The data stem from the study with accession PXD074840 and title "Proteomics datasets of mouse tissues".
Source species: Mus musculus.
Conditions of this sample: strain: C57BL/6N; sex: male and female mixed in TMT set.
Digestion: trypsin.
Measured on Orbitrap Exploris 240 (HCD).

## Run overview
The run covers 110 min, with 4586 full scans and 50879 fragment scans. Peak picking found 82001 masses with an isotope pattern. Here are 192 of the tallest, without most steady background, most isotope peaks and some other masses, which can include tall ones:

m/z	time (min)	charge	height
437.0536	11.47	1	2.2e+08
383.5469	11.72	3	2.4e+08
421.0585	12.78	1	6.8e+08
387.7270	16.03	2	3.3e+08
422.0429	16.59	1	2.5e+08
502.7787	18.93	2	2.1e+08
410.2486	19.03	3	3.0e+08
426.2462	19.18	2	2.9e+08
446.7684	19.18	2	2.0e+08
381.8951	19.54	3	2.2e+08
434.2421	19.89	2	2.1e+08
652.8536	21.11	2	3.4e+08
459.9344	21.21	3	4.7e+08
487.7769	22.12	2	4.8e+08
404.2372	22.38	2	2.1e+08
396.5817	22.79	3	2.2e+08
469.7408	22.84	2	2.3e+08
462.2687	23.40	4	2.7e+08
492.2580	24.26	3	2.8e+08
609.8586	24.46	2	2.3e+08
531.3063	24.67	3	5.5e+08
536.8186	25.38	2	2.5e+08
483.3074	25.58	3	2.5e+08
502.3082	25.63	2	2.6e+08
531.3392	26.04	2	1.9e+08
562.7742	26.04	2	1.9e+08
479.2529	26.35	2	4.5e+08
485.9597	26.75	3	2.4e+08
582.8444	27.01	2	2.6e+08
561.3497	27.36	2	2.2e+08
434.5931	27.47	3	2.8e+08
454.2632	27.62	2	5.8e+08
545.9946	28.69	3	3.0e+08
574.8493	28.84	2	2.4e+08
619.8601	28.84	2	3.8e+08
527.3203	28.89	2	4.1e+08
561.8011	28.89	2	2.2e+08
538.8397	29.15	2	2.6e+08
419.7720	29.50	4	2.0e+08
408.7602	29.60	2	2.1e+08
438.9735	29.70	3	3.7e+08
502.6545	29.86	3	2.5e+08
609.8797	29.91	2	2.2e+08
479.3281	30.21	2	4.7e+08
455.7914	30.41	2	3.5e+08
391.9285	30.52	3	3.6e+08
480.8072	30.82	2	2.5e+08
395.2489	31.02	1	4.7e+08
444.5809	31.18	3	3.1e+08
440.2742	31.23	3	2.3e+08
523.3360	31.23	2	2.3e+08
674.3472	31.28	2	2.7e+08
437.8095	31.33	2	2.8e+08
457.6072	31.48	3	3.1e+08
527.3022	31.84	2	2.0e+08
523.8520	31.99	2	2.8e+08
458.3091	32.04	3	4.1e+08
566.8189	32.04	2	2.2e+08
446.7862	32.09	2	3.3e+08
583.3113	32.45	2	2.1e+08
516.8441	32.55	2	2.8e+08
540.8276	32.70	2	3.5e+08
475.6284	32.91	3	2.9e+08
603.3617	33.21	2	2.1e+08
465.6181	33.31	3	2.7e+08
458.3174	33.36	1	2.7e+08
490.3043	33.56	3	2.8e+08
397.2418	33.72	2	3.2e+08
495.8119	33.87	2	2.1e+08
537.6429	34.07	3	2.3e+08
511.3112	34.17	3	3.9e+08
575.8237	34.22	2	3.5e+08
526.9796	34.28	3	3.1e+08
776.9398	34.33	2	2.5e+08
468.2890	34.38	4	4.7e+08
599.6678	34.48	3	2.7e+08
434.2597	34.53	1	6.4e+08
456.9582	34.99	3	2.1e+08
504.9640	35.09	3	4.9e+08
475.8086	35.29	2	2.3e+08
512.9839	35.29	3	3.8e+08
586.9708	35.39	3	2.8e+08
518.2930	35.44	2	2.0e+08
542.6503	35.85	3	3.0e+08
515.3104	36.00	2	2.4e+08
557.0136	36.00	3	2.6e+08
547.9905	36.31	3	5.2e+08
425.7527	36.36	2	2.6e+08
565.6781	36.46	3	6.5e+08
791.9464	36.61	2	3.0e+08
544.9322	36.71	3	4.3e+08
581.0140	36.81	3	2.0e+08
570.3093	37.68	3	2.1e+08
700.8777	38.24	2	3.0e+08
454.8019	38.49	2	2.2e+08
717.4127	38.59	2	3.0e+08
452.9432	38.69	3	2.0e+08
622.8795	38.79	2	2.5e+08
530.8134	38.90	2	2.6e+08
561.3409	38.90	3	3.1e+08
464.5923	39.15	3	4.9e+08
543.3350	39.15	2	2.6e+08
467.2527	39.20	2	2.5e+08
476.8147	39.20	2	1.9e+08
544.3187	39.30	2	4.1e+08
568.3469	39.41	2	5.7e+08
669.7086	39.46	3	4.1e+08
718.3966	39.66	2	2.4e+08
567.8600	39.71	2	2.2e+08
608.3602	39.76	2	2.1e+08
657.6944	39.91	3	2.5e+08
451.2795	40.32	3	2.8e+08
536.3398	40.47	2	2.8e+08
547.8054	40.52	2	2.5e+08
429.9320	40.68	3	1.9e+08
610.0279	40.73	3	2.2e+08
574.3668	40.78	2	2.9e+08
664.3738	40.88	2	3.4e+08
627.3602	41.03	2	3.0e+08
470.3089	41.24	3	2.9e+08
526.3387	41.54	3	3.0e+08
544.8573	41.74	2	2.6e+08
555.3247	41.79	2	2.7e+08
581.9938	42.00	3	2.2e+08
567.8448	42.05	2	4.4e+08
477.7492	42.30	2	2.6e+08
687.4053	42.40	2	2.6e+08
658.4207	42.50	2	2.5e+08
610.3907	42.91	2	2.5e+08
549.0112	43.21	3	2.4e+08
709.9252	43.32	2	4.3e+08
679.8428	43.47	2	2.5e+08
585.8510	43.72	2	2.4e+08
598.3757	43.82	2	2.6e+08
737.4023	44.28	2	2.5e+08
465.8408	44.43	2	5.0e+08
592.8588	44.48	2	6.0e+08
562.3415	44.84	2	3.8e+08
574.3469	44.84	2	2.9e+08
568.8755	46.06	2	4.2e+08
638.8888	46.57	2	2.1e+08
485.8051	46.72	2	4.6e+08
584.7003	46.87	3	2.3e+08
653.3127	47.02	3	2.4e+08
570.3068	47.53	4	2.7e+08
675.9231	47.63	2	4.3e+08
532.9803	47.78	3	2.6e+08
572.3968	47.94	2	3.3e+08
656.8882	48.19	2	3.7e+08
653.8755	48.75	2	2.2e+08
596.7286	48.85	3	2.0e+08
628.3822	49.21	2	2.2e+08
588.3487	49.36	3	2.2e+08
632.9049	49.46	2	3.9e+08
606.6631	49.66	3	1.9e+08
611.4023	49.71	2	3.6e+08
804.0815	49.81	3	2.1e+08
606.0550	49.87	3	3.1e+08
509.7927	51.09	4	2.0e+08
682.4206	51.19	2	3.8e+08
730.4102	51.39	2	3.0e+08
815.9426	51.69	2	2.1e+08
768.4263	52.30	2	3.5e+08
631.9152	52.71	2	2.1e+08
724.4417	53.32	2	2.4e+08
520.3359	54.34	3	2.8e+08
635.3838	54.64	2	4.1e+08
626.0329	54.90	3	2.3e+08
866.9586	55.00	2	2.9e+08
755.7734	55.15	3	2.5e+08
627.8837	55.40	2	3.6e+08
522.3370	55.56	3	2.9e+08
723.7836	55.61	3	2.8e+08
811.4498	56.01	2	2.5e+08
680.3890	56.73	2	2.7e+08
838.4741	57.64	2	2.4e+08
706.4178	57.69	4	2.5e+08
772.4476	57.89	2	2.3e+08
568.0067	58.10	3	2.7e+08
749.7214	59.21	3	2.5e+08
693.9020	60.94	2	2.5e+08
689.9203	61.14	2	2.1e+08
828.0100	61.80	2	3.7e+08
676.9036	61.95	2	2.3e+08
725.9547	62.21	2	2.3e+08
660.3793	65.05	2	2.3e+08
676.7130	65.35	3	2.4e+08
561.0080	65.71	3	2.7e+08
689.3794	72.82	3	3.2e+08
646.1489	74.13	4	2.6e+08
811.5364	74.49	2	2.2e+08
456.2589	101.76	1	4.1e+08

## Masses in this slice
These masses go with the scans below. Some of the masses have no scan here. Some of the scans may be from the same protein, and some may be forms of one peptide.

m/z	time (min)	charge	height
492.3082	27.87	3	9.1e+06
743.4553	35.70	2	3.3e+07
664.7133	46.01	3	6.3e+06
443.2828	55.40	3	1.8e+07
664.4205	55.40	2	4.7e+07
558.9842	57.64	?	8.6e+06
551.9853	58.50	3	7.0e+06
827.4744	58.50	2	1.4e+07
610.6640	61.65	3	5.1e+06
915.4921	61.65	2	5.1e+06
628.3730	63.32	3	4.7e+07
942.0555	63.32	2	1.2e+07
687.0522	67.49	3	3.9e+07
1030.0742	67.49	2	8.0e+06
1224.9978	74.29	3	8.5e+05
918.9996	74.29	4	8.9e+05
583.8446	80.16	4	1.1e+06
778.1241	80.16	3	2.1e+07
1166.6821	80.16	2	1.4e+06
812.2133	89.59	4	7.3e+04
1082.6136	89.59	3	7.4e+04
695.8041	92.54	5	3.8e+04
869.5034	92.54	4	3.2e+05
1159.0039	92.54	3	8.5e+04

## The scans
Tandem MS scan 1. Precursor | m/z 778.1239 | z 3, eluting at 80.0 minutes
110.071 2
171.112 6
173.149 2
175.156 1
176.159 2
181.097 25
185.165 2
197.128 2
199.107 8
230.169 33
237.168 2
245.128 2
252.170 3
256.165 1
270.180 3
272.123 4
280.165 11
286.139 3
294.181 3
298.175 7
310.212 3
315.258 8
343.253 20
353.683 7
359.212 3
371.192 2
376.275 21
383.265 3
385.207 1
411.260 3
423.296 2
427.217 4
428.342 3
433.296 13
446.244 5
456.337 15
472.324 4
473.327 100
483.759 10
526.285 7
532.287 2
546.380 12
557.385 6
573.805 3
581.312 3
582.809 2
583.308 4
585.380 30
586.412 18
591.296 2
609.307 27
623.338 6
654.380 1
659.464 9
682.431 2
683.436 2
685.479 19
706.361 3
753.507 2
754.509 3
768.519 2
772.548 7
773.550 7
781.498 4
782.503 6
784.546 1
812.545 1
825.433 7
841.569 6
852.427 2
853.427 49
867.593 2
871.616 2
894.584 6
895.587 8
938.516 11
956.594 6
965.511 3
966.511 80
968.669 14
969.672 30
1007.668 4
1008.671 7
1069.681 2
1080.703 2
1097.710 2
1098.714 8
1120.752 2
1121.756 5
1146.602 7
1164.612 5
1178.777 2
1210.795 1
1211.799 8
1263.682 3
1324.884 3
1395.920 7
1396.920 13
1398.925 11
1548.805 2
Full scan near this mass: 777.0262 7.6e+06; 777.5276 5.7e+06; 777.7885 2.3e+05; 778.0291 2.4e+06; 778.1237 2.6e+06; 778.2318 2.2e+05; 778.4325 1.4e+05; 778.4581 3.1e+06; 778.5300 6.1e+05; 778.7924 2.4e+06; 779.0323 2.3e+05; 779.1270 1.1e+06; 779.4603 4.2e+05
Call: (tmt)-ESYPFLPTVIDGVVLPK(tmt) (near certain)
Source protein: Carboxylesterase 1D (Ces1d, Q8VCT4)
Fragment ions:
171.112 → internal-PT-CO
181.097 → internal-PT-H2O
199.107 → internal-PT
230.169 → cleaved tag
237.168 → y2++
245.128 → internal-PF
256.165 → internal-GVV
272.123 → internal-DGV
280.165 → internal-PTV-H2O
286.139 → internal-IDG
298.175 → internal-PTV
310.212 → internal-VLP
359.212 → b1
371.192 → internal-DGVV
376.275 → y1
385.207 → internal-VIDG
411.260 → internal-LPTV
446.244 → b2
473.327 → y2
526.285 → internal-PTVID
581.312 → a3
583.308 → internal-PTVIDG
586.412 → y3
591.296 → b3-H2O
609.307 → b3
685.479 → y4
706.361 → b4
784.546 → y5
825.433 → a5
841.569 → y6
853.427 → b5
938.516 → a6
956.594 → y7
966.511 → b6
1069.681 → y8
1146.602 → b8-H2O
1164.612 → b8
1263.682 → b9
1548.805 → b12
Probably co-isolated: (tmt)-LLEPVLLLGK(tmt) (2+, m/z 777.03): y2 433.296, b2 456.337, y3 546.380, b3 585.380, y4 659.464, b4 682.431, y5 772.548, b5 781.498, y6 871.616, b6 894.584, y7 968.669, b7 1007.668, y8 1097.710, b8 1120.752, y9 1210.795

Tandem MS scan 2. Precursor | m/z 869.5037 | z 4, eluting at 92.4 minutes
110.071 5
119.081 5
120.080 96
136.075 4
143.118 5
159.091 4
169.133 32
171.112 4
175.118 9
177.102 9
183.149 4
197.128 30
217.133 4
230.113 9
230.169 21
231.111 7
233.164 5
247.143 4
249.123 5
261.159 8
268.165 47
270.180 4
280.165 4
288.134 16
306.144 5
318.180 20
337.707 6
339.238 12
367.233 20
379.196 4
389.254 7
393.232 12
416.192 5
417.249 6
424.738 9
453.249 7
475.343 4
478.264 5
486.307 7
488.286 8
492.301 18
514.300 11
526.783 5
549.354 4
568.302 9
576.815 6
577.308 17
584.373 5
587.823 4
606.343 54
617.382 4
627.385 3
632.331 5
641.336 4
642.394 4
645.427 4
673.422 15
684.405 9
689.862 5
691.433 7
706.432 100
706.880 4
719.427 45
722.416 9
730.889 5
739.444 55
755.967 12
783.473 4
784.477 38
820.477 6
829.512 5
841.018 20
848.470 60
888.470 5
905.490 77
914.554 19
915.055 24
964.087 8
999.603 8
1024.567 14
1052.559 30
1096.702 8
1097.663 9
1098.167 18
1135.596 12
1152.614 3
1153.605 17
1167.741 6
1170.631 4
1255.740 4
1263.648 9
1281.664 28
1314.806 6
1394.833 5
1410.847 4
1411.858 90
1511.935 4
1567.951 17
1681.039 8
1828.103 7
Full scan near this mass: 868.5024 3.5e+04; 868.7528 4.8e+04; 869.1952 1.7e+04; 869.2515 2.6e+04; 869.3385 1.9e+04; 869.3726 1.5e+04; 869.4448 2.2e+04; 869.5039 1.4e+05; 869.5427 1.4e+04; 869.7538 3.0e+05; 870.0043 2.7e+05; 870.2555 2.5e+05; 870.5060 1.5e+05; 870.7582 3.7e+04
Call: (tmt)-YVNLEGFTQPVAVFLGVPFAK(tmt)PPLGSLR (near certain)
Source protein: Carboxylesterase 1D (Ces1d, Q8VCT4)
Fragment ions:
120.080 → Imm-F
136.075 → Imm-Y
143.118 → internal-VA-CO
169.133 → internal-PV-CO
171.112 → internal-VA
175.118 → y1
197.128 → internal-PV
230.113 → internal-TQ
230.169 → cleaved tag
231.111 → internal-FT-H2O
233.164 → internal-FL-CO
247.143 → internal-VF
249.123 → internal-FT
261.159 → internal-FL
268.165 → internal-PVA
270.180 → internal-VAV
288.134 → internal-GFT-H2O
306.144 → internal-GFT
318.180 → internal-AVF
367.233 → internal-PVAV
393.232 → b1
417.249 → internal-VAVF
492.301 → b2
514.300 → internal-PVAVF
584.373 → y9++
606.343 → b3
627.385 → internal-PVAVFL
642.394 → y6
673.422 → internal-PFAK(tmt)
691.433 → a4
706.432 → y11++
719.427 → b4
722.416 → y7-NH3
739.444 → y7
755.967 → y12++
784.477 → y13++
820.477 → a5
841.018 → y14++
848.470 → b5
888.470 → b6-NH3
905.490 → b6
914.554 → y15++
915.055 → y15++ isotope
964.087 → y16++
999.603 → y17++
1024.567 → a7
1052.559 → b7
1096.702 → y8
1097.663 → y19++
1098.167 → y19++ isotope
1135.596 → b8-H2O
1153.605 → b8
1167.741 → y9
1263.648 → b9-H2O
1281.664 → b9
1314.806 → y10
1394.833 → y11-NH3
1411.858 → y11
1567.951 → y13
1681.039 → y14
1828.103 → y15

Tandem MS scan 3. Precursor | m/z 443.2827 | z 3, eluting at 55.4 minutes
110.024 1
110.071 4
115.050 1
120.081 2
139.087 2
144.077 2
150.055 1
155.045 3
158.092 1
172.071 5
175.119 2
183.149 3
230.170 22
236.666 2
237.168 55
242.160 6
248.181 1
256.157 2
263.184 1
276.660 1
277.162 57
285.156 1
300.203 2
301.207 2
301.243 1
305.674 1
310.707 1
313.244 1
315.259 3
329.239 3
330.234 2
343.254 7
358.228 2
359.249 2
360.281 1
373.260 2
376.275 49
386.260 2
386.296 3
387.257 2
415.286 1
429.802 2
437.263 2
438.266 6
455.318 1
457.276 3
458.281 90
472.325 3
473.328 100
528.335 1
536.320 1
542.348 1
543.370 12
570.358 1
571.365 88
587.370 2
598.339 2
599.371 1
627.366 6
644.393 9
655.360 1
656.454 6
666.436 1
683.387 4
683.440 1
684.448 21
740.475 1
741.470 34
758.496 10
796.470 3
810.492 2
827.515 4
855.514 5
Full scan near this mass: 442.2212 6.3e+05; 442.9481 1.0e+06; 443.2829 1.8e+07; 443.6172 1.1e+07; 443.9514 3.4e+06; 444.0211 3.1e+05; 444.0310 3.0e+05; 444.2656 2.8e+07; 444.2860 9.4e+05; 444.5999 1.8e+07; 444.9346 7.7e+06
Call: (tmt)-LDLLGNPK(tmt) (near certain)
Source protein: Carboxylesterase 1D (Ces1d, Q8VCT4)
Fragment ions:
144.077 → internal-GN-CO
172.071 → internal-GN
230.170 → cleaved tag
237.168 → y2++
285.156 → internal-LGN
315.259 → a1
343.254 → b1
359.249 → y1-NH3
376.275 → y1
455.318 → y2-H2O
458.281 → b2
473.328 → y2
543.370 → a3
571.365 → b3
587.370 → y3
627.366 → y4-NH3
644.393 → y4
656.454 → a4
666.436 → b4-H2O
684.448 → b4
741.470 → b5
827.515 → a6
855.514 → b6

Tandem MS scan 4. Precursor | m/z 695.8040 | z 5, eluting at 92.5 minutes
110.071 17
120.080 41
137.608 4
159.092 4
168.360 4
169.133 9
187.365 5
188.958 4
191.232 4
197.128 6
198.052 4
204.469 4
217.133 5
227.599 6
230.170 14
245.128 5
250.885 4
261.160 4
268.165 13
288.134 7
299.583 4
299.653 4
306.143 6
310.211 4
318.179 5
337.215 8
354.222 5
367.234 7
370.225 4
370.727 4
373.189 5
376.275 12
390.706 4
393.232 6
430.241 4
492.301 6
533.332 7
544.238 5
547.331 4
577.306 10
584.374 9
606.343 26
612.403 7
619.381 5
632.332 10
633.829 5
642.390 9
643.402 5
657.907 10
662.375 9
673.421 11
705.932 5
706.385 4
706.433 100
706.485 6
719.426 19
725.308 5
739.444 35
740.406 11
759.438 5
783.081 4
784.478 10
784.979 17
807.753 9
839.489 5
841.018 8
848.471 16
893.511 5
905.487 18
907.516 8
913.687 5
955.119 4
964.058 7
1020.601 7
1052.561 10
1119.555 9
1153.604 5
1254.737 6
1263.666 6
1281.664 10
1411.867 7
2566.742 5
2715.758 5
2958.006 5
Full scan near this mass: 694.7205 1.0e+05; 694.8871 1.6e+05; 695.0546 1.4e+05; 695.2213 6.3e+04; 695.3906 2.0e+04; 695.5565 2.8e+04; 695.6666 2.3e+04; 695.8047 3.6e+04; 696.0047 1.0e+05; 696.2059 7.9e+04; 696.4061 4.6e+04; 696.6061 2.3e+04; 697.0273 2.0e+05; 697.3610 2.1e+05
The same neutral mass as scan 2, at another charge and at about the same time. The peaks in common include scan 2's b9, y6, y7, y9++, y11, y11++, y13++ and y14++.
Call: (tmt)-YVNLEGFTQPVAVFLGVPFAK(tmt)PPLGSLR (near certain)
Source protein: Carboxylesterase 1D (Ces1d, Q8VCT4)
Fragment ions:
120.080 → Imm-F
169.133 → internal-PV-CO
197.128 → internal-PV
217.133 → internal-PF-CO
230.170 → cleaved tag
245.128 → internal-PF
261.160 → internal-FL
268.165 → internal-PVA
288.134 → internal-GFT-H2O
306.143 → internal-GFT
318.179 → internal-AVF
367.234 → internal-PVAV
370.225 → y7++
393.232 → b1
492.301 → b2
584.374 → y9++
606.343 → b3
642.390 → y6
657.907 → y10++
673.421 → internal-PFAK(tmt)
706.433 → y11++
719.426 → b4
739.444 → y7
784.478 → y13++
784.979 → y13++ isotope
841.018 → y14++
848.471 → b5
905.487 → b6
1052.561 → b7
1153.604 → b8
1281.664 → b9
1411.867 → y11

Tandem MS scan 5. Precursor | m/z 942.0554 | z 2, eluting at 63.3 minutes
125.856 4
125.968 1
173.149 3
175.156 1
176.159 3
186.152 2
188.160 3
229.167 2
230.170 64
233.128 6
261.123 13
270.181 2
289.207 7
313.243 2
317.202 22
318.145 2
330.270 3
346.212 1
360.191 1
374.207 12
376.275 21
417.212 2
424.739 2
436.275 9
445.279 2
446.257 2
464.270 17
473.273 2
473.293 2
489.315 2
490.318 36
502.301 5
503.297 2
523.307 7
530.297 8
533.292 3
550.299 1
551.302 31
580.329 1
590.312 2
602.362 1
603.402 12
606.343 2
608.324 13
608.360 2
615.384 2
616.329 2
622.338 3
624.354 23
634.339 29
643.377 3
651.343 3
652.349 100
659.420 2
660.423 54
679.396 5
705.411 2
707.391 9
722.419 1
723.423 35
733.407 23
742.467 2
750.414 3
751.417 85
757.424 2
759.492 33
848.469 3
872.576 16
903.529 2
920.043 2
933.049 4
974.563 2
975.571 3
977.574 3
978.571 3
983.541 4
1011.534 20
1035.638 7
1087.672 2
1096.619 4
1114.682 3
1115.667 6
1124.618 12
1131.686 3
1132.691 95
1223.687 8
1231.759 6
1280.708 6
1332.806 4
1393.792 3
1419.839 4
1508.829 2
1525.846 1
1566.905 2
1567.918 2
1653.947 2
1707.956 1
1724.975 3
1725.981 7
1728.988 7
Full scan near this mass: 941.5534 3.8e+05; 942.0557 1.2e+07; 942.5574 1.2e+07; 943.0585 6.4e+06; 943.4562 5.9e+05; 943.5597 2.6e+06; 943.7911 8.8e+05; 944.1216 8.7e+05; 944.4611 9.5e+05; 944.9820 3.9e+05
Call: (tmt)-SFSTVPYIVGINK(tmt) (near certain)
Source protein: Carboxylesterase 1D (Ces1d, Q8VCT4)
Fragment ions:
230.170 → cleaved tag
233.128 → internal-PY-CO
261.123 → internal-PY
270.181 → internal-IVG
289.207 → a1
317.202 → b1
360.191 → internal-VPY
374.207 → internal-PYI
376.275 → y1
436.275 → a2
446.257 → b2-H2O
464.270 → b2
473.273 → internal-VPYI
473.293 → y2-NH3
490.318 → y2
523.307 → a3
530.297 → internal-PYIVG
533.292 → b3-H2O
551.302 → b3
603.402 → y3
624.354 → a4
634.339 → b4-H2O
643.377 → internal-PYIVGI
652.349 → b4
660.423 → y4
723.423 → a5
733.407 → b5-H2O
742.467 → y5-NH3
751.417 → b5
759.492 → y5
848.469 → b6
872.576 → y6
933.049 → prec-H2O++
983.541 → a7
1011.534 → b7
1035.638 → y7
1096.619 → a8
1115.667 → y8-NH3
1124.618 → b8
1132.691 → y8
1223.687 → b9
1231.759 → y9
1280.708 → b10
1332.806 → y10
1393.792 → b11
1419.839 → y11
1566.905 → y12
1567.918 → y12 isotope

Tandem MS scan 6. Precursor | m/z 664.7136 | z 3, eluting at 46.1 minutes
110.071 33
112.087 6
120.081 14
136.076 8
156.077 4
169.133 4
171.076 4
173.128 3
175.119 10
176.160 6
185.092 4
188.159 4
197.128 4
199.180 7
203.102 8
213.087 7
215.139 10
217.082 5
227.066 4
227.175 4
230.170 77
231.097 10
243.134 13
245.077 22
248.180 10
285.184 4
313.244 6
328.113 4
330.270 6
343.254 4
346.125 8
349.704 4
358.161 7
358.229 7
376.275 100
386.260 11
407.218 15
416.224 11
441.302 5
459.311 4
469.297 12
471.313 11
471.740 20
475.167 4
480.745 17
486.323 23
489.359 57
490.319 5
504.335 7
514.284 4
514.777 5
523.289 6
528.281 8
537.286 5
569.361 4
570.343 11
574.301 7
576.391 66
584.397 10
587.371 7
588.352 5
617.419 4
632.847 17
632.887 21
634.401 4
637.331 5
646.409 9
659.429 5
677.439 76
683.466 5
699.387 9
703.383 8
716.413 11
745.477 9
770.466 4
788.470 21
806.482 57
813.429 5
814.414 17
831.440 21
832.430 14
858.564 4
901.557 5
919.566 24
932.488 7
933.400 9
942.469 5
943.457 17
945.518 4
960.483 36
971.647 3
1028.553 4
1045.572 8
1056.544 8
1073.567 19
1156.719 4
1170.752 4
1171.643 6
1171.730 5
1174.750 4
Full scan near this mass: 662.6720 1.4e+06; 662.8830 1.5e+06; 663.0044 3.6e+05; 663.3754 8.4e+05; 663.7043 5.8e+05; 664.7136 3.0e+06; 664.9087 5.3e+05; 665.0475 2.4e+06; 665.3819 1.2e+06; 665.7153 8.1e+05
Call: QK(tmt)TEDELLETSLK(tmt) (near certain)
Source protein: Carboxylesterase 1D (Ces1d, Q8VCT4)
Fragment ions:
199.180 → internal-LL-CO
203.102 → internal-TE-CO
213.087 → internal-TE-H2O
215.139 → internal-EL-CO
217.082 → internal-ED-CO
227.066 → internal-ED-H2O
227.175 → internal-LL
230.170 → cleaved tag
231.097 → internal-TE
243.134 → internal-EL
245.077 → internal-ED
285.184 → b3-H2O++
328.113 → internal-TED-H2O
346.125 → internal-TED
349.704 → b4-H2O++
358.161 → internal-DEL
376.275 → y1
407.218 → b5-H2O++
416.224 → b5++
441.302 → internal-K(tmt)T-H2O
459.311 → internal-K(tmt)T
469.297 → b2-NH3
471.740 → b6-H2O++
475.167 → internal-TEDE
480.745 → b6++
486.323 → b2
489.359 → y2
528.281 → b7-H2O++
537.286 → b7++
569.361 → b3-H2O
570.343 → b3-NH3
576.391 → y3
587.371 → b3
588.352 → internal-K(tmt)TE
659.429 → y4-H2O
677.439 → y4
699.387 → b4-NH3
703.383 → y10++
716.413 → b4
788.470 → y5-H2O
806.482 → y5
813.429 → b5-H2O
814.414 → b5-NH3
831.440 → b5
901.557 → y6-H2O
919.566 → y6
932.488 → a6
942.469 → b6-H2O
943.457 → b6-NH3
960.483 → b6
1045.572 → a7
1056.544 → b7-NH3
1073.567 → b7

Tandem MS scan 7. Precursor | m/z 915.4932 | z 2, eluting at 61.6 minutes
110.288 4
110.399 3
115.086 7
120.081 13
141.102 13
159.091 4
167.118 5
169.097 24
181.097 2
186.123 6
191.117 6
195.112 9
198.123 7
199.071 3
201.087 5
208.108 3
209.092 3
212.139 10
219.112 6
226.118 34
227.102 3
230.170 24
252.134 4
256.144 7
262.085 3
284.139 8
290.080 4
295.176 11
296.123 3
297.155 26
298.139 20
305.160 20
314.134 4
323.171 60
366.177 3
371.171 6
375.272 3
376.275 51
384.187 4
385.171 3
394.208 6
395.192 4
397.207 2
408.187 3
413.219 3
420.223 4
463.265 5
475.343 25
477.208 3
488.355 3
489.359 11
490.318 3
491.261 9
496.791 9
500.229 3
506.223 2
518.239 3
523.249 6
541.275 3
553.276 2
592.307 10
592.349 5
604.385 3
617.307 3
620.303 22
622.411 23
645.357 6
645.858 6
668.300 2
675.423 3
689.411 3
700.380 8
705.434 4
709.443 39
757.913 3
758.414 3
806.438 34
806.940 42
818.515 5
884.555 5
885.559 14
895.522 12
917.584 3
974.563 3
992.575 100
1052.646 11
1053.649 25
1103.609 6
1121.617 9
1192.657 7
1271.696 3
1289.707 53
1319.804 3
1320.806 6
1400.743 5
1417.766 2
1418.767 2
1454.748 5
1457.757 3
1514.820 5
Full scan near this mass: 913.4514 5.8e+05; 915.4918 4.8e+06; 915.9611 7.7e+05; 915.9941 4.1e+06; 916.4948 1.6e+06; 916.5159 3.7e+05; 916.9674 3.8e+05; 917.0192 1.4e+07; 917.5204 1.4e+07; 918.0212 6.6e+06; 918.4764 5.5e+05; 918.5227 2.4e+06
Call: FAPPQPAEPWSFVK(tmt) (near certain)
Source protein: Carboxylesterase 1D (Ces1d, Q8VCT4) (or a close relative)
Fragment ions:
120.081 → Imm-F
141.102 → internal-AP-CO
159.091 → Imm-W
167.118 → internal-PP-CO
169.097 → internal-AP
191.117 → a2
195.112 → internal-PP
198.123 → internal-PQ-CO
201.087 → internal-AE
209.092 → internal-EP-H2O
219.112 → b2
226.118 → internal-PQ
227.102 → internal-EP
230.170 → cleaved tag
256.144 → internal-PW-CO
284.139 → internal-PW
297.155 → internal-QPA
298.139 → internal-PAE
323.171 → internal-PPQ
371.171 → internal-PWS
376.275 → y1
394.208 → internal-APPQ
395.192 → internal-PAEP
413.219 → b4
420.223 → internal-PPQP
475.343 → y2
491.261 → internal-PPQPA
518.239 → internal-PWSF
523.249 → internal-PQPAE
541.275 → b5
617.307 → internal-PWSFV
620.303 → internal-PPQPAE
622.411 → y3
645.357 → y9++
645.858 → y9++ isotope
668.300 → internal-PAEPWS
700.380 → y10-H2O++
709.443 → y4
757.913 → y11++
758.414 → y11++ isotope
806.438 → y12++
806.940 → y12++ isotope
895.522 → y5
974.563 → y6-H2O
992.575 → y6
1103.609 → y7-H2O
1121.617 → y7
1192.657 → y8
1271.696 → y9-H2O
1289.707 → y9
1400.743 → y10-NH3
1417.766 → y10
1418.767 → y10 isotope
1514.820 → y11

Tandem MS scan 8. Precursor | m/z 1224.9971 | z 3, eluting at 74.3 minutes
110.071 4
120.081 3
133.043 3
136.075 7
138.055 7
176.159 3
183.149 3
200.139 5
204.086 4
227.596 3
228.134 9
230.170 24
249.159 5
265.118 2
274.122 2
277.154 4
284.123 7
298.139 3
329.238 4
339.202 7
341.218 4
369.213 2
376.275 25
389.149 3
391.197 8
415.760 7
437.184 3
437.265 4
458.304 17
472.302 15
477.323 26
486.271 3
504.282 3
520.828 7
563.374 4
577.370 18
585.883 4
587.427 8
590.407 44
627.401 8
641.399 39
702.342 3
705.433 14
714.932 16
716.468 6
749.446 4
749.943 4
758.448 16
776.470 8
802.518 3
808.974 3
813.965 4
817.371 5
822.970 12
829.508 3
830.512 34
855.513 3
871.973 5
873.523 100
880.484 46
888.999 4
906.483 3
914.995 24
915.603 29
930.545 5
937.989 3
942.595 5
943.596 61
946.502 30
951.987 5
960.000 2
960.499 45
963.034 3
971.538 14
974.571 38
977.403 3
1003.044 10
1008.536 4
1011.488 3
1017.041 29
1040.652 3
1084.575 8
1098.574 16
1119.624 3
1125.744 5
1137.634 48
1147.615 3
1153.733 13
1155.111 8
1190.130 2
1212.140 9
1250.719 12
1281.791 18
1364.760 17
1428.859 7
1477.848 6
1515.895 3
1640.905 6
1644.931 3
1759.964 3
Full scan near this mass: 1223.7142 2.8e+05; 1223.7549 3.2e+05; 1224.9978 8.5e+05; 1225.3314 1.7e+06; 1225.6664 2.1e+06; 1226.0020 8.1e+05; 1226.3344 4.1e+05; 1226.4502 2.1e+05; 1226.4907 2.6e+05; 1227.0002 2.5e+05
Call: (tmt)-K(tmt)ENIPLQFSEDC(cam)LYLNIYTPADLTK(tmt) (near certain)
Source protein: Carboxylesterase 1D (Ces1d, Q8VCT4)
Fragment ions:
120.081 → Imm-F
133.043 → Imm-C(cam)
136.075 → Imm-Y
200.139 → internal-NI-CO
228.134 → internal-NI
230.170 → cleaved tag
249.159 → internal-LY-CO
265.118 → internal-YT
274.122 → internal-C(cam)L
277.154 → internal-LY
284.123 → internal-PAD
339.202 → internal-PLQ
341.218 → internal-LNI
376.275 → y1
389.149 → internal-DC(cam)L
391.197 → internal-YLN
415.760 → b3++
437.184 → internal-C(cam)LY
437.265 → y6++
472.302 → b4++
477.323 → y2
486.271 → internal-PLQF
504.282 → internal-LYLN
520.828 → b5++
577.370 → b6++
587.427 → b1
590.407 → y3
641.399 → b7++
702.342 → internal-PLQFSE
705.433 → y4
714.932 → b8++
716.468 → b2
749.446 → b9-H2O++
749.943 → b9-NH3++
758.448 → b9++
776.470 → y5
802.518 → a3
813.965 → b10-H2O++
822.970 → b10++
830.512 → b3
855.513 → y6-H2O
871.973 → b11-NH3++
873.523 → y6
880.484 → b11++
915.603 → a4
943.596 → b4
951.987 → b12-NH3++
960.499 → b12++
974.571 → y7
1008.536 → b13-NH3++
1017.041 → b13++
1040.652 → b5
1098.574 → b14++
1119.624 → y8-H2O
1125.744 → a6
1137.634 → y8
1153.733 → b6
1155.111 → b15++
1212.140 → b16++
1250.719 → y9
1281.791 → b7
1364.760 → y10
1428.859 → b8
1477.848 → y11
1515.895 → b9
1640.905 → y12
1644.931 → b10
1759.964 → b11

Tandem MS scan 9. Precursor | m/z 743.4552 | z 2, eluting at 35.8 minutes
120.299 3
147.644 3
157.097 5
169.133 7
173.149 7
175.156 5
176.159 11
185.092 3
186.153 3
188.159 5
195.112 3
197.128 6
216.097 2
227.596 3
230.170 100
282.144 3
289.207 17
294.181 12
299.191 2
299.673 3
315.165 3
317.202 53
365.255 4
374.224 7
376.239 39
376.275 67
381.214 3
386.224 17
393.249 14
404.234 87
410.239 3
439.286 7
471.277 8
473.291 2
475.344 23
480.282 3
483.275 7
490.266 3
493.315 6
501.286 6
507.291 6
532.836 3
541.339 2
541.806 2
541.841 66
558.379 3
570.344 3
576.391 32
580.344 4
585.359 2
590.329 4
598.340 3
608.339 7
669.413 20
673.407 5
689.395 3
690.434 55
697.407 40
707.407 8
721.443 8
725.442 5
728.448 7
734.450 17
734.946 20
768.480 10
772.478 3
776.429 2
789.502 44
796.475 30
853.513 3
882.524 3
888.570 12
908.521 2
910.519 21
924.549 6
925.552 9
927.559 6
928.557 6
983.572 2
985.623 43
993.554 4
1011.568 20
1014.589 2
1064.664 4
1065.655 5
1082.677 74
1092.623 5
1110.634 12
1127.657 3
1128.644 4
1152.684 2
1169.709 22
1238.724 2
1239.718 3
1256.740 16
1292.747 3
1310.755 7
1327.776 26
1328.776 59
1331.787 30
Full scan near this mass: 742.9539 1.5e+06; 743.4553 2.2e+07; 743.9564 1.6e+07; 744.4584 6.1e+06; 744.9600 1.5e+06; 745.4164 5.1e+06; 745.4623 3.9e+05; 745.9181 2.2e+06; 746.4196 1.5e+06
Call: (tmt)-SSPPVVNTVK(tmt) (near certain)
Source protein: Carboxylesterase 1D (Ces1d, Q8VCT4)
Fragment ions:
157.097 → internal-SP-CO
169.133 → internal-PV-CO
185.092 → internal-SP
195.112 → internal-PP
197.128 → internal-PV
216.097 → internal-NT
230.170 → cleaved tag
282.144 → internal-SPP
289.207 → a1
294.181 → internal-PPV
315.165 → internal-VNT
317.202 → b1
376.239 → a2
376.275 → y1
381.214 → internal-SPPV
386.224 → b2-H2O
393.249 → internal-PPVV
404.234 → b2
410.239 → internal-PVVN
473.291 → a3
475.344 → y2
483.275 → b3-H2O
493.315 → y7++
501.286 → b3
507.291 → internal-PPVVN
532.836 → y8-H2O++
541.841 → y8++
558.379 → y3-H2O
570.344 → a4
576.391 → y3
585.359 → y9++
598.340 → b4
608.339 → internal-PPVVNT
669.413 → a5
673.407 → y4-NH3
690.434 → y4
697.407 → b5
734.450 → prec-H2O++
734.946 → prec-NH3++
768.480 → a6
772.478 → y5-NH3
789.502 → y5
796.475 → b6
882.524 → a7
888.570 → y6
910.519 → b7
983.572 → a8
985.623 → y7
993.554 → b8-H2O
1011.568 → b8
1064.664 → y8-H2O
1065.655 → y8-NH3
1082.677 → y8
1092.623 → b9-H2O
1110.634 → b9
1152.684 → y9-NH3
1169.709 → y9

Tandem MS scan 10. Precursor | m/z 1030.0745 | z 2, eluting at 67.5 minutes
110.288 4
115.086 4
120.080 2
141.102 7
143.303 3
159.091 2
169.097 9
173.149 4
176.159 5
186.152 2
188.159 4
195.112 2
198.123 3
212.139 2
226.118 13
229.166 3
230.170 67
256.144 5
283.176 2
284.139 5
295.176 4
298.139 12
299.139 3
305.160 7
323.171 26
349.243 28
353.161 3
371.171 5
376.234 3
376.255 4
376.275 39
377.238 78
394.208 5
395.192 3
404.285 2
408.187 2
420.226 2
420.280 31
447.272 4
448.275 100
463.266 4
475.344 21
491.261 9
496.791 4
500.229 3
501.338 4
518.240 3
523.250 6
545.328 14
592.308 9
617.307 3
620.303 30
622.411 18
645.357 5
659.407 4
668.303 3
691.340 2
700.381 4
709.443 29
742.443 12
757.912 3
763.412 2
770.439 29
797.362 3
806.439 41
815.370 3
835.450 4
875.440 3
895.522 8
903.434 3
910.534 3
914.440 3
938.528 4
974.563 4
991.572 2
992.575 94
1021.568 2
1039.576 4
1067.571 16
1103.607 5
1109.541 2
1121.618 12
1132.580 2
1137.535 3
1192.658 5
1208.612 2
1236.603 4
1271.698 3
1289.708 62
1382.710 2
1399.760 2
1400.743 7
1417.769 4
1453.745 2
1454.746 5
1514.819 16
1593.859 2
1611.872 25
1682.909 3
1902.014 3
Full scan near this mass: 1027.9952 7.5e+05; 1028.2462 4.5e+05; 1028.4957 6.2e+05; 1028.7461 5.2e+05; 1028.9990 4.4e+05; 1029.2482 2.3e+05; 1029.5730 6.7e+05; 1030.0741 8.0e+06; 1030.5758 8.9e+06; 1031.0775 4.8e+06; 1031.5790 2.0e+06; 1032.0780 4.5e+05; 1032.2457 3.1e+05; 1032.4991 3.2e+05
Compared with scan 7, this peptide measures about 229.16 Da heavier. Recurring here: scan 7's y7, y8, y9, y9++, y10, y11, y11++ and y12++. Moved by the same mass: that scan's b2 to 448.275, b5 to 770.439.
Call: (tmt)-FAPPQPAEPWSFVK(tmt) (near certain)
Source protein: Carboxylesterase 1D (Ces1d, Q8VCT4) (or a close relative)
Fragment ions:
120.080 → Imm-F
141.102 → internal-AP-CO
159.091 → Imm-W
169.097 → internal-AP
195.112 → internal-PP
198.123 → internal-PQ-CO
226.118 → internal-PQ
230.170 → cleaved tag
256.144 → internal-PW-CO
284.139 → internal-PW
298.139 → internal-PAE
323.171 → internal-PPQ
349.243 → a1
353.161 → internal-PWS-H2O
371.171 → internal-PWS
376.275 → y1
377.238 → b1
394.208 → internal-APPQ
395.192 → internal-PAEP
420.226 → internal-PPQP
420.280 → a2
448.275 → b2
475.344 → y2
491.261 → internal-PPQPA
518.240 → internal-PWSF
523.250 → internal-PQPAE
545.328 → b3
617.307 → internal-PWSFV
620.303 → internal-PPQPAE
622.411 → y3
645.357 → y9++
668.303 → internal-PAEPWS
700.381 → y10-H2O++
709.443 → y4
742.443 → a5
757.912 → y11++
770.439 → b5
806.439 → y12++
895.522 → y5
910.534 → a7
938.528 → b7
974.563 → y6-H2O
992.575 → y6
1021.568 → prec-NH3++
1039.576 → a8
1067.571 → b8
1103.607 → y7-H2O
1121.618 → y7
1192.658 → y8
1271.698 → y9-H2O
1289.708 → y9
1399.760 → y10-H2O
1400.743 → y10-NH3
1417.769 → y10
1514.819 → y11
1593.859 → y12-H2O
1611.872 → y12
1682.909 → y13

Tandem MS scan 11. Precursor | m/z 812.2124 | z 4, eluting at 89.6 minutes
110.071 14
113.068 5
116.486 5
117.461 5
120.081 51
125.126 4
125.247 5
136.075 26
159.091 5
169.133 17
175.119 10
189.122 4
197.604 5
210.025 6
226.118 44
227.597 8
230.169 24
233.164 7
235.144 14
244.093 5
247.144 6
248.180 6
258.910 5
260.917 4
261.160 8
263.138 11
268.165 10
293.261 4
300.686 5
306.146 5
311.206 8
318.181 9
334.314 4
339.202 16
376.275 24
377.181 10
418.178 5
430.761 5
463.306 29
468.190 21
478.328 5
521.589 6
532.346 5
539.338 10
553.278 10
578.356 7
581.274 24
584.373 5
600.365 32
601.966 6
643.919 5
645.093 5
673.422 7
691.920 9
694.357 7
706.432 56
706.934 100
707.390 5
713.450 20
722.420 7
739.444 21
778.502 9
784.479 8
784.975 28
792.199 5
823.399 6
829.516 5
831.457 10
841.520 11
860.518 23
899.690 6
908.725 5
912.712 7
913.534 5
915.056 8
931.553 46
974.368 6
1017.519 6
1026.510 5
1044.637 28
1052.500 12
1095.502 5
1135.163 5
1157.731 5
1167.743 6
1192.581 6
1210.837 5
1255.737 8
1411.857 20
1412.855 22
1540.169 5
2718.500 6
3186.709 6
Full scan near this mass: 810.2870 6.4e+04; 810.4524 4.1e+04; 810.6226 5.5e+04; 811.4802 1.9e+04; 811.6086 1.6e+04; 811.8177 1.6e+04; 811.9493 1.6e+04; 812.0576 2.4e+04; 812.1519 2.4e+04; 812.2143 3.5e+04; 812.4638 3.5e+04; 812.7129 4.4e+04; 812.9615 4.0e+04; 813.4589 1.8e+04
Relative to scan 4, this peptide measures about 229.16 Da lighter. The peaks in common include that scan's y7, y9++, y11, y11++ and y13++. Moved by the same mass: that scan's b2 to 263.138, b3 to 377.181, b7 to 823.399, b9 to 1052.500.
Call: YVNLEGFTQPVAVFLGVPFAK(tmt)PPLGSLR (very likely)
Source protein: Carboxylesterase 1D (Ces1d, Q8VCT4)
Fragment ions:
120.081 → Imm-F
136.075 → Imm-Y
175.119 → y1
230.169 → cleaved tag
235.144 → a2
263.138 → b2
268.165 → internal-PVA
306.146 → internal-GFT
318.181 → internal-AVF
377.181 → b3
584.373 → y9++
673.422 → internal-PFAK(tmt)
706.432 → y11++
722.420 → y7-NH3
739.444 → y7
784.479 → y13++
823.399 → b7
1052.500 → b9
1167.743 → y9
1411.857 → y11
1412.855 → y11 isotope

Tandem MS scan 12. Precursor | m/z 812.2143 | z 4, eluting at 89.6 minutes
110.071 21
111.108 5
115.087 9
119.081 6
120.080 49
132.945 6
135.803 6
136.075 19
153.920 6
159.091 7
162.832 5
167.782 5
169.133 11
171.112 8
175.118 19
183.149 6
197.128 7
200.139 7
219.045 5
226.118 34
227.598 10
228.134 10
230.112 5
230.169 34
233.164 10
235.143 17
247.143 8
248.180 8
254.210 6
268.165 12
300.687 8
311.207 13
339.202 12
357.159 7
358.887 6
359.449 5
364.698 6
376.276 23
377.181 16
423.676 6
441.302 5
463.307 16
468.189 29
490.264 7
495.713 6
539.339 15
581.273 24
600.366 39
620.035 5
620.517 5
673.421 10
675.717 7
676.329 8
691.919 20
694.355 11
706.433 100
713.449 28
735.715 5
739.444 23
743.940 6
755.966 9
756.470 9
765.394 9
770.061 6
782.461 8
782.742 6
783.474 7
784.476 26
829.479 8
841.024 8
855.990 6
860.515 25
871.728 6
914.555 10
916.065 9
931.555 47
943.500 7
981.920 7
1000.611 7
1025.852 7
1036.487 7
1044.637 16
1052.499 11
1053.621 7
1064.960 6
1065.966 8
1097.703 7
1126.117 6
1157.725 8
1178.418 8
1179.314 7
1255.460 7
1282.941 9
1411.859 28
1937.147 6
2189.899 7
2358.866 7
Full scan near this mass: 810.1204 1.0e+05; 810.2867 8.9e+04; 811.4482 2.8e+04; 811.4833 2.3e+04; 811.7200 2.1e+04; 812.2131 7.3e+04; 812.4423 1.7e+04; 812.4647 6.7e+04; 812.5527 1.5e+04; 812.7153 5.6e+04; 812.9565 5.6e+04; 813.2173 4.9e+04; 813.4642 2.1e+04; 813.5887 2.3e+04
Same precursor as scan 11 and at about the same time. The peaks in common include scan 11's b3, b9, y1, y7, y11, y11++ and y13++.
Call: YVNLEGFTQPVAVFLGVPFAK(tmt)PPLGSLR (very likely)
Source protein: Carboxylesterase 1D (Ces1d, Q8VCT4)
Fragment ions:
120.080 → Imm-F
136.075 → Imm-Y
175.118 → y1
230.169 → cleaved tag
235.143 → a2
268.165 → internal-PVA
377.181 → b3
490.264 → b4
673.421 → internal-PFAK(tmt)
676.329 → b6
706.433 → y11++
739.444 → y7
755.966 → y12++
756.470 → y12++ isotope
784.476 → y13++
841.024 → y14++
914.555 → y15++
1052.499 → b9
1411.859 → y11

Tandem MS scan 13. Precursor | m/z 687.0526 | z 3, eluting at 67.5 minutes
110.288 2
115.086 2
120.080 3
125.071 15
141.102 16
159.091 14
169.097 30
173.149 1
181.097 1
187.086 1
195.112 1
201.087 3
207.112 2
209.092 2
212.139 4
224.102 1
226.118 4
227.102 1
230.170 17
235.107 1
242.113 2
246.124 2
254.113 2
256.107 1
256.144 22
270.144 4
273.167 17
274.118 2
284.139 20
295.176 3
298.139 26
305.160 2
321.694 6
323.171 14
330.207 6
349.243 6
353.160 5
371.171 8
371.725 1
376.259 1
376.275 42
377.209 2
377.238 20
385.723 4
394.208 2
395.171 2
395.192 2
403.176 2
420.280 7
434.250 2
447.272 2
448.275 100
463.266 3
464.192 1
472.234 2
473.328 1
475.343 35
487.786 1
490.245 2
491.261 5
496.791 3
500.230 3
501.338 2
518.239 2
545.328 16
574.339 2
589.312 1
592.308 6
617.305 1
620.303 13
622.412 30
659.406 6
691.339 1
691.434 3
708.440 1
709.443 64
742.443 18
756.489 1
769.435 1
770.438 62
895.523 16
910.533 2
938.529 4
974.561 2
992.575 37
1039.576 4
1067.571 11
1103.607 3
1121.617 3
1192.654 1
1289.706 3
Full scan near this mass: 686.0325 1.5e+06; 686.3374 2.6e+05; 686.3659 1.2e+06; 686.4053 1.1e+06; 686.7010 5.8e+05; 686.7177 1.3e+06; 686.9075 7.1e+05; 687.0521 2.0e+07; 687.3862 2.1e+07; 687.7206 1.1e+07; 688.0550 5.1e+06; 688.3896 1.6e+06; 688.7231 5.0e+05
The same neutral mass as scan 10, in a different charge state and at about the same time. Recurring here: that scan's y2, y3, y4, y5, y6, y7, y8 and y9.
Call: (tmt)-FAPPQPAEPWSFVK(tmt) (near certain)
Source protein: Carboxylesterase 1D (Ces1d, Q8VCT4) (or a close relative)
Fragment ions:
120.080 → Imm-F
141.102 → internal-AP-CO
159.091 → Imm-W
169.097 → internal-AP
195.112 → internal-PP
201.087 → internal-AE
207.112 → internal-SF-CO
209.092 → internal-EP-H2O
226.118 → internal-PQ
227.102 → internal-EP
230.170 → cleaved tag
235.107 → internal-SF
246.124 → internal-WS-CO
256.107 → internal-WS-H2O
256.144 → internal-PW-CO
274.118 → internal-WS
284.139 → internal-PW
298.139 → internal-PAE
323.171 → internal-PPQ
349.243 → a1
353.160 → internal-PWS-H2O
371.171 → internal-PWS
376.275 → y1
377.238 → b1
394.208 → internal-APPQ
395.192 → internal-PAEP
420.280 → a2
448.275 → b2
475.343 → y2
487.786 → y6-H2O++
491.261 → internal-PPQPA
496.791 → y6++
518.239 → internal-PWSF
545.328 → b3
617.305 → internal-PWSFV
620.303 → internal-PPQPAE
622.412 → y3
691.434 → y4-H2O
709.443 → y4
742.443 → a5
770.438 → b5
895.523 → y5
910.533 → a7
938.529 → b7
974.561 → y6-H2O
992.575 → y6
1039.576 → a8
1067.571 → b8
1103.607 → y7-H2O
1121.617 → y7
1192.654 → y8
1289.706 → y9

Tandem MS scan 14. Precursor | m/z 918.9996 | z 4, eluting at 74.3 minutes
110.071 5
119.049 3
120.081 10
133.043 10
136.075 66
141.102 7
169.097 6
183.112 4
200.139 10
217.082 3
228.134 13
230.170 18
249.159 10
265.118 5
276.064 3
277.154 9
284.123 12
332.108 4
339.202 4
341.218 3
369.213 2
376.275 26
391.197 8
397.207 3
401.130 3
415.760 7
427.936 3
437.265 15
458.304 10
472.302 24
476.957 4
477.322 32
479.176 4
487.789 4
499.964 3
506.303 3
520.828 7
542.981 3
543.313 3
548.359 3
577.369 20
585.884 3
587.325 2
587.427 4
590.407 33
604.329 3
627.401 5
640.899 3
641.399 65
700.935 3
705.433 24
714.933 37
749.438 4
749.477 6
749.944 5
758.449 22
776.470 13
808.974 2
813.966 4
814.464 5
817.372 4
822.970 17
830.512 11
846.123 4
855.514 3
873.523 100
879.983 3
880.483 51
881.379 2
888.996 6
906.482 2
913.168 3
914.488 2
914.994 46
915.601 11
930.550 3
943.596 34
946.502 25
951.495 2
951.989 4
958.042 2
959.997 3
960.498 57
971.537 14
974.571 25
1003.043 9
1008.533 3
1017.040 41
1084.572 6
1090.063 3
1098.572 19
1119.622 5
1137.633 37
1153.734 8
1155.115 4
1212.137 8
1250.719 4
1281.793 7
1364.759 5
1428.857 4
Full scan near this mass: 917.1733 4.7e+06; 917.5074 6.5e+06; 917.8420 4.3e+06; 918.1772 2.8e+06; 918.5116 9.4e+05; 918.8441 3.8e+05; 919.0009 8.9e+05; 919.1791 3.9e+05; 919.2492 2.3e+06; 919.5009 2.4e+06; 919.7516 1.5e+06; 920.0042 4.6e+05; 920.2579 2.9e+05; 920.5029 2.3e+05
Same neutral mass as scan 8, in a different charge state and at about the same time. Shared peaks include scan 8's y4, y5, y6, y6++, y7, y8, y9 and y10.
Call: (tmt)-K(tmt)ENIPLQFSEDC(cam)LYLNIYTPADLTK(tmt) (near certain)
Source protein: Carboxylesterase 1D (Ces1d, Q8VCT4)
Fragment ions:
120.081 → Imm-F
133.043 → Imm-C(cam)
136.075 → Imm-Y
141.102 → internal-PA-CO
169.097 → internal-PA
200.139 → internal-NI-CO
217.082 → internal-SE
228.134 → internal-NI
230.170 → cleaved tag
249.159 → internal-LY-CO
265.118 → internal-YT
276.064 → internal-DC(cam)
277.154 → internal-LY
284.123 → internal-PAD
332.108 → internal-SED
339.202 → internal-PLQ
341.218 → internal-LNI
376.275 → y1
391.197 → internal-YLN
397.207 → internal-PADL
415.760 → b3++
437.265 → y6++
472.302 → b4++
477.322 → y2
479.176 → internal-FSED
487.789 → y7++
520.828 → b5++
577.369 → b6++
587.427 → b1
590.407 → y3
641.399 → b7++
705.433 → y4
714.933 → b8++
749.438 → b9-H2O++
749.944 → b9-H2O++ isotope
758.449 → b9++
776.470 → y5
813.966 → b10-H2O++
814.464 → b10-NH3++
822.970 → b10++
830.512 → b3
855.514 → y6-H2O
873.523 → y6
880.483 → b11++
914.488 → prec-H2O++++
915.601 → a4
943.596 → b4
951.495 → b12-H2O++
951.989 → b12-NH3++
960.498 → b12++
974.571 → y7
1008.533 → b13-NH3++
1017.040 → b13++
1090.063 → b14-NH3++
1098.572 → b14++
1119.622 → y8-H2O
1137.633 → y8
1153.734 → b6
1155.115 → b15++
1212.137 → b16++
1250.719 → y9
1281.793 → b7
1364.759 → y10
1428.857 → b8

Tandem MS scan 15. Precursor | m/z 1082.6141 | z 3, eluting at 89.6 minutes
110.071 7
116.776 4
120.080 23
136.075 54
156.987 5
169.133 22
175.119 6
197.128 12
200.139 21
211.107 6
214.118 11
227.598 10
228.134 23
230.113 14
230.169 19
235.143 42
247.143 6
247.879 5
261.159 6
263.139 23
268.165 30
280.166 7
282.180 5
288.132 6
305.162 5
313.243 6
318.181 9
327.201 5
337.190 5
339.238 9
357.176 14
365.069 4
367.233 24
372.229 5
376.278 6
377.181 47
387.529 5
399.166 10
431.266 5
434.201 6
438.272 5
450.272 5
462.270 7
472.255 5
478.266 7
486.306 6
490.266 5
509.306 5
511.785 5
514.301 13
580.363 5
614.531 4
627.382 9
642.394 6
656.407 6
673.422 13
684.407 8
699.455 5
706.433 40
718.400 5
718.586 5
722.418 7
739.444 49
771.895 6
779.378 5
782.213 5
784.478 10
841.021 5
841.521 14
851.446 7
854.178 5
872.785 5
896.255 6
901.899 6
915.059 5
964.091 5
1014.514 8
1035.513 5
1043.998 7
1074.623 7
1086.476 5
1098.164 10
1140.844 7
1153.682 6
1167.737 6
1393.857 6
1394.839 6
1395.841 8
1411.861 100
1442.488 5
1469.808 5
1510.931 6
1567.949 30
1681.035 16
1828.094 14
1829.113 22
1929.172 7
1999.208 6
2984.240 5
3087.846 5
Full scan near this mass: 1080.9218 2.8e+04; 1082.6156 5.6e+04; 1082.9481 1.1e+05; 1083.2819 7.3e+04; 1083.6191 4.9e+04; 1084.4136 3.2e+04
The same neutral mass as scan 11, in a different charge state and at about the same time. The peaks in common include that scan's b2, b3, y1, y7, y9, y11, y11++ and y13++.
Call: YVNLEGFTQPVAVFLGVPFAK(tmt)PPLGSLR (very likely)
Source protein: Carboxylesterase 1D (Ces1d, Q8VCT4)
Fragment ions:
120.080 → Imm-F
136.075 → Imm-Y
169.133 → internal-PV-CO
175.119 → y1
197.128 → internal-PV
200.139 → internal-NL-CO
214.118 → internal-VN
228.134 → internal-NL
230.113 → internal-TQ
230.169 → cleaved tag
235.143 → a2
247.143 → internal-VF
261.159 → internal-FL
263.139 → b2
268.165 → internal-PVA
318.181 → internal-AVF
327.201 → internal-VNL
357.176 → internal-NLE
367.233 → internal-PVAV
377.181 → b3
431.266 → internal-AVFL
434.201 → internal-GFTQ
462.270 → a4
472.255 → b4-H2O
490.266 → b4
514.301 → internal-PVAVF
627.382 → internal-PVAVFL
642.394 → y6
673.422 → internal-PFAK(tmt)
706.433 → y11++
722.418 → y7-NH3
739.444 → y7
784.478 → y13++
841.021 → y14++
964.091 → y16++
1167.737 → y9
1393.857 → y11-H2O
1394.839 → y11-NH3
1395.841 → y11-NH3 isotope
1411.861 → y11
1510.931 → y12
1567.949 → y13
1681.035 → y14
1828.094 → y15

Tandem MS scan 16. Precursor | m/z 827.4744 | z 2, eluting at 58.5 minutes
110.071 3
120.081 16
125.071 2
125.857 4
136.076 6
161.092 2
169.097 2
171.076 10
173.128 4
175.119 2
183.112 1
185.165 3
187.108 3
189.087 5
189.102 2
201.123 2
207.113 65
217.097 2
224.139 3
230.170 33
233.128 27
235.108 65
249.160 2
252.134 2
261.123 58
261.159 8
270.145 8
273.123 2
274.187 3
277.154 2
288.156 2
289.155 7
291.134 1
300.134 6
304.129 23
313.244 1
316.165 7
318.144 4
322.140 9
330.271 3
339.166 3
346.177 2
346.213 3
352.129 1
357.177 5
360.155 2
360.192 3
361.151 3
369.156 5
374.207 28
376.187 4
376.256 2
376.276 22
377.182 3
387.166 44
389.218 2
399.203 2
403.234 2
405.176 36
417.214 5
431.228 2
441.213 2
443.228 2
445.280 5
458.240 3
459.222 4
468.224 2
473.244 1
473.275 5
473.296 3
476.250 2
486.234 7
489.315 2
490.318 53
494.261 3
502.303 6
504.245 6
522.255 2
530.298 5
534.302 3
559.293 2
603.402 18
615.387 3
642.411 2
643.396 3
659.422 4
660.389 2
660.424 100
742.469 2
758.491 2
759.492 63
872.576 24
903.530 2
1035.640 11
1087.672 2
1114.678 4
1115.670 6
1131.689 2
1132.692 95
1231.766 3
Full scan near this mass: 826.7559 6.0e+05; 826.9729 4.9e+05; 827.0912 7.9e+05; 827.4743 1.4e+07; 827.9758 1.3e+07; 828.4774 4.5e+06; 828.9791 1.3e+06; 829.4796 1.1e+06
Against scan 5, this peptide measures about 229.16 Da lighter. Shared peaks include scan 5's y2, y3, y4, y5, y6, y7, y8 and y9. Shifted by that mass: scan 5's b2 to 235.108, b3 to 322.140, b5 to 522.255.
Call: SFSTVPYIVGINK(tmt) (near certain)
Source protein: Carboxylesterase 1D (Ces1d, Q8VCT4)
Fragment ions:
120.081 → Imm-F
136.076 → Imm-Y
161.092 → internal-ST-CO
171.076 → internal-ST-H2O
173.128 → internal-TV-CO
183.112 → internal-TV-H2O
189.087 → internal-ST
201.123 → internal-TV
207.113 → a2
217.097 → b2-H2O
230.170 → cleaved tag
233.128 → internal-PY-CO
235.108 → b2
249.160 → internal-YI-CO
261.123 → internal-PY
270.145 → internal-STV-H2O
277.154 → internal-YI
288.156 → internal-STV
304.129 → b3-H2O
322.140 → b3
360.192 → internal-VPY
374.207 → internal-PYI
376.276 → y1
405.176 → b4-H2O
473.275 → internal-VPYI
473.296 → y2-NH3
490.318 → y2
494.261 → a5
504.245 → b5-H2O
522.255 → b5
530.298 → internal-PYIVG
603.402 → y3
642.411 → y4-H2O
643.396 → y4-NH3
660.424 → y4
742.469 → y5-NH3
759.492 → y5
872.576 → y6
1035.640 → y7
1115.670 → y8-NH3
1132.692 → y8
1231.766 → y9

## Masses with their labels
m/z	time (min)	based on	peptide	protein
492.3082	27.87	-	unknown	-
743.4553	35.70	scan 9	(tmt)-SSPPVVNTVK(tmt)	Ces1d
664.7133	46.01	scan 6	QK(tmt)TEDELLETSLK(tmt)	Ces1d
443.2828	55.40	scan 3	(tmt)-LDLLGNPK(tmt)	Ces1d
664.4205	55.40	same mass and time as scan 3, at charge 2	(tmt)-LDLLGNPK(tmt)	Ces1d
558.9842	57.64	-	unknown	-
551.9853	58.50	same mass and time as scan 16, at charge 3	SFSTVPYIVGINK(tmt)	Ces1d
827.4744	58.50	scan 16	SFSTVPYIVGINK(tmt)	Ces1d
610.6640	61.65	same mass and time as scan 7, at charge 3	FAPPQPAEPWSFVK(tmt)	Ces1d (or a close relative)
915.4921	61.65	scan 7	FAPPQPAEPWSFVK(tmt)	Ces1d (or a close relative)
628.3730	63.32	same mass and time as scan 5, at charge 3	(tmt)-SFSTVPYIVGINK(tmt)	Ces1d
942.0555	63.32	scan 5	(tmt)-SFSTVPYIVGINK(tmt)	Ces1d
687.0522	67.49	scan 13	(tmt)-FAPPQPAEPWSFVK(tmt)	Ces1d (or a close relative)
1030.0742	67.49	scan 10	(tmt)-FAPPQPAEPWSFVK(tmt)	Ces1d (or a close relative)
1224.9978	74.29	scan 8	(tmt)-K(tmt)ENIPLQFSEDC(cam)LYLNIYTPADLTK(tmt)	Ces1d
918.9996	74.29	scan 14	(tmt)-K(tmt)ENIPLQFSEDC(cam)LYLNIYTPADLTK(tmt)	Ces1d
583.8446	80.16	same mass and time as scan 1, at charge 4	(tmt)-ESYPFLPTVIDGVVLPK(tmt)	Ces1d
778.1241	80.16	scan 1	(tmt)-ESYPFLPTVIDGVVLPK(tmt)	Ces1d
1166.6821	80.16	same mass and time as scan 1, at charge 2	(tmt)-ESYPFLPTVIDGVVLPK(tmt)	Ces1d
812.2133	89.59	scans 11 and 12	YVNLEGFTQPVAVFLGVPFAK(tmt)PPLGSLR	Ces1d
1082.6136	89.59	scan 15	YVNLEGFTQPVAVFLGVPFAK(tmt)PPLGSLR	Ces1d
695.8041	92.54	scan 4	(tmt)-YVNLEGFTQPVAVFLGVPFAK(tmt)PPLGSLR	Ces1d
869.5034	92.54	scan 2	(tmt)-YVNLEGFTQPVAVFLGVPFAK(tmt)PPLGSLR	Ces1d
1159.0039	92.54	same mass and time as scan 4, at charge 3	(tmt)-YVNLEGFTQPVAVFLGVPFAK(tmt)PPLGSLR	Ces1d

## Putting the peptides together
- Scans 1, 2, 3, 4, 5, 6, 7, 8, 9, 10, 11, 12, 13, 14, 15 and 16: 8 peptides of Carboxylesterase 1D (Ces1d, Q8VCT4). These scans cover residues 21-30, 37-78, 105-129, 287-299, 305-329 and 339-351 of its 565 residues. 1 of the peptides could also come from a close relative.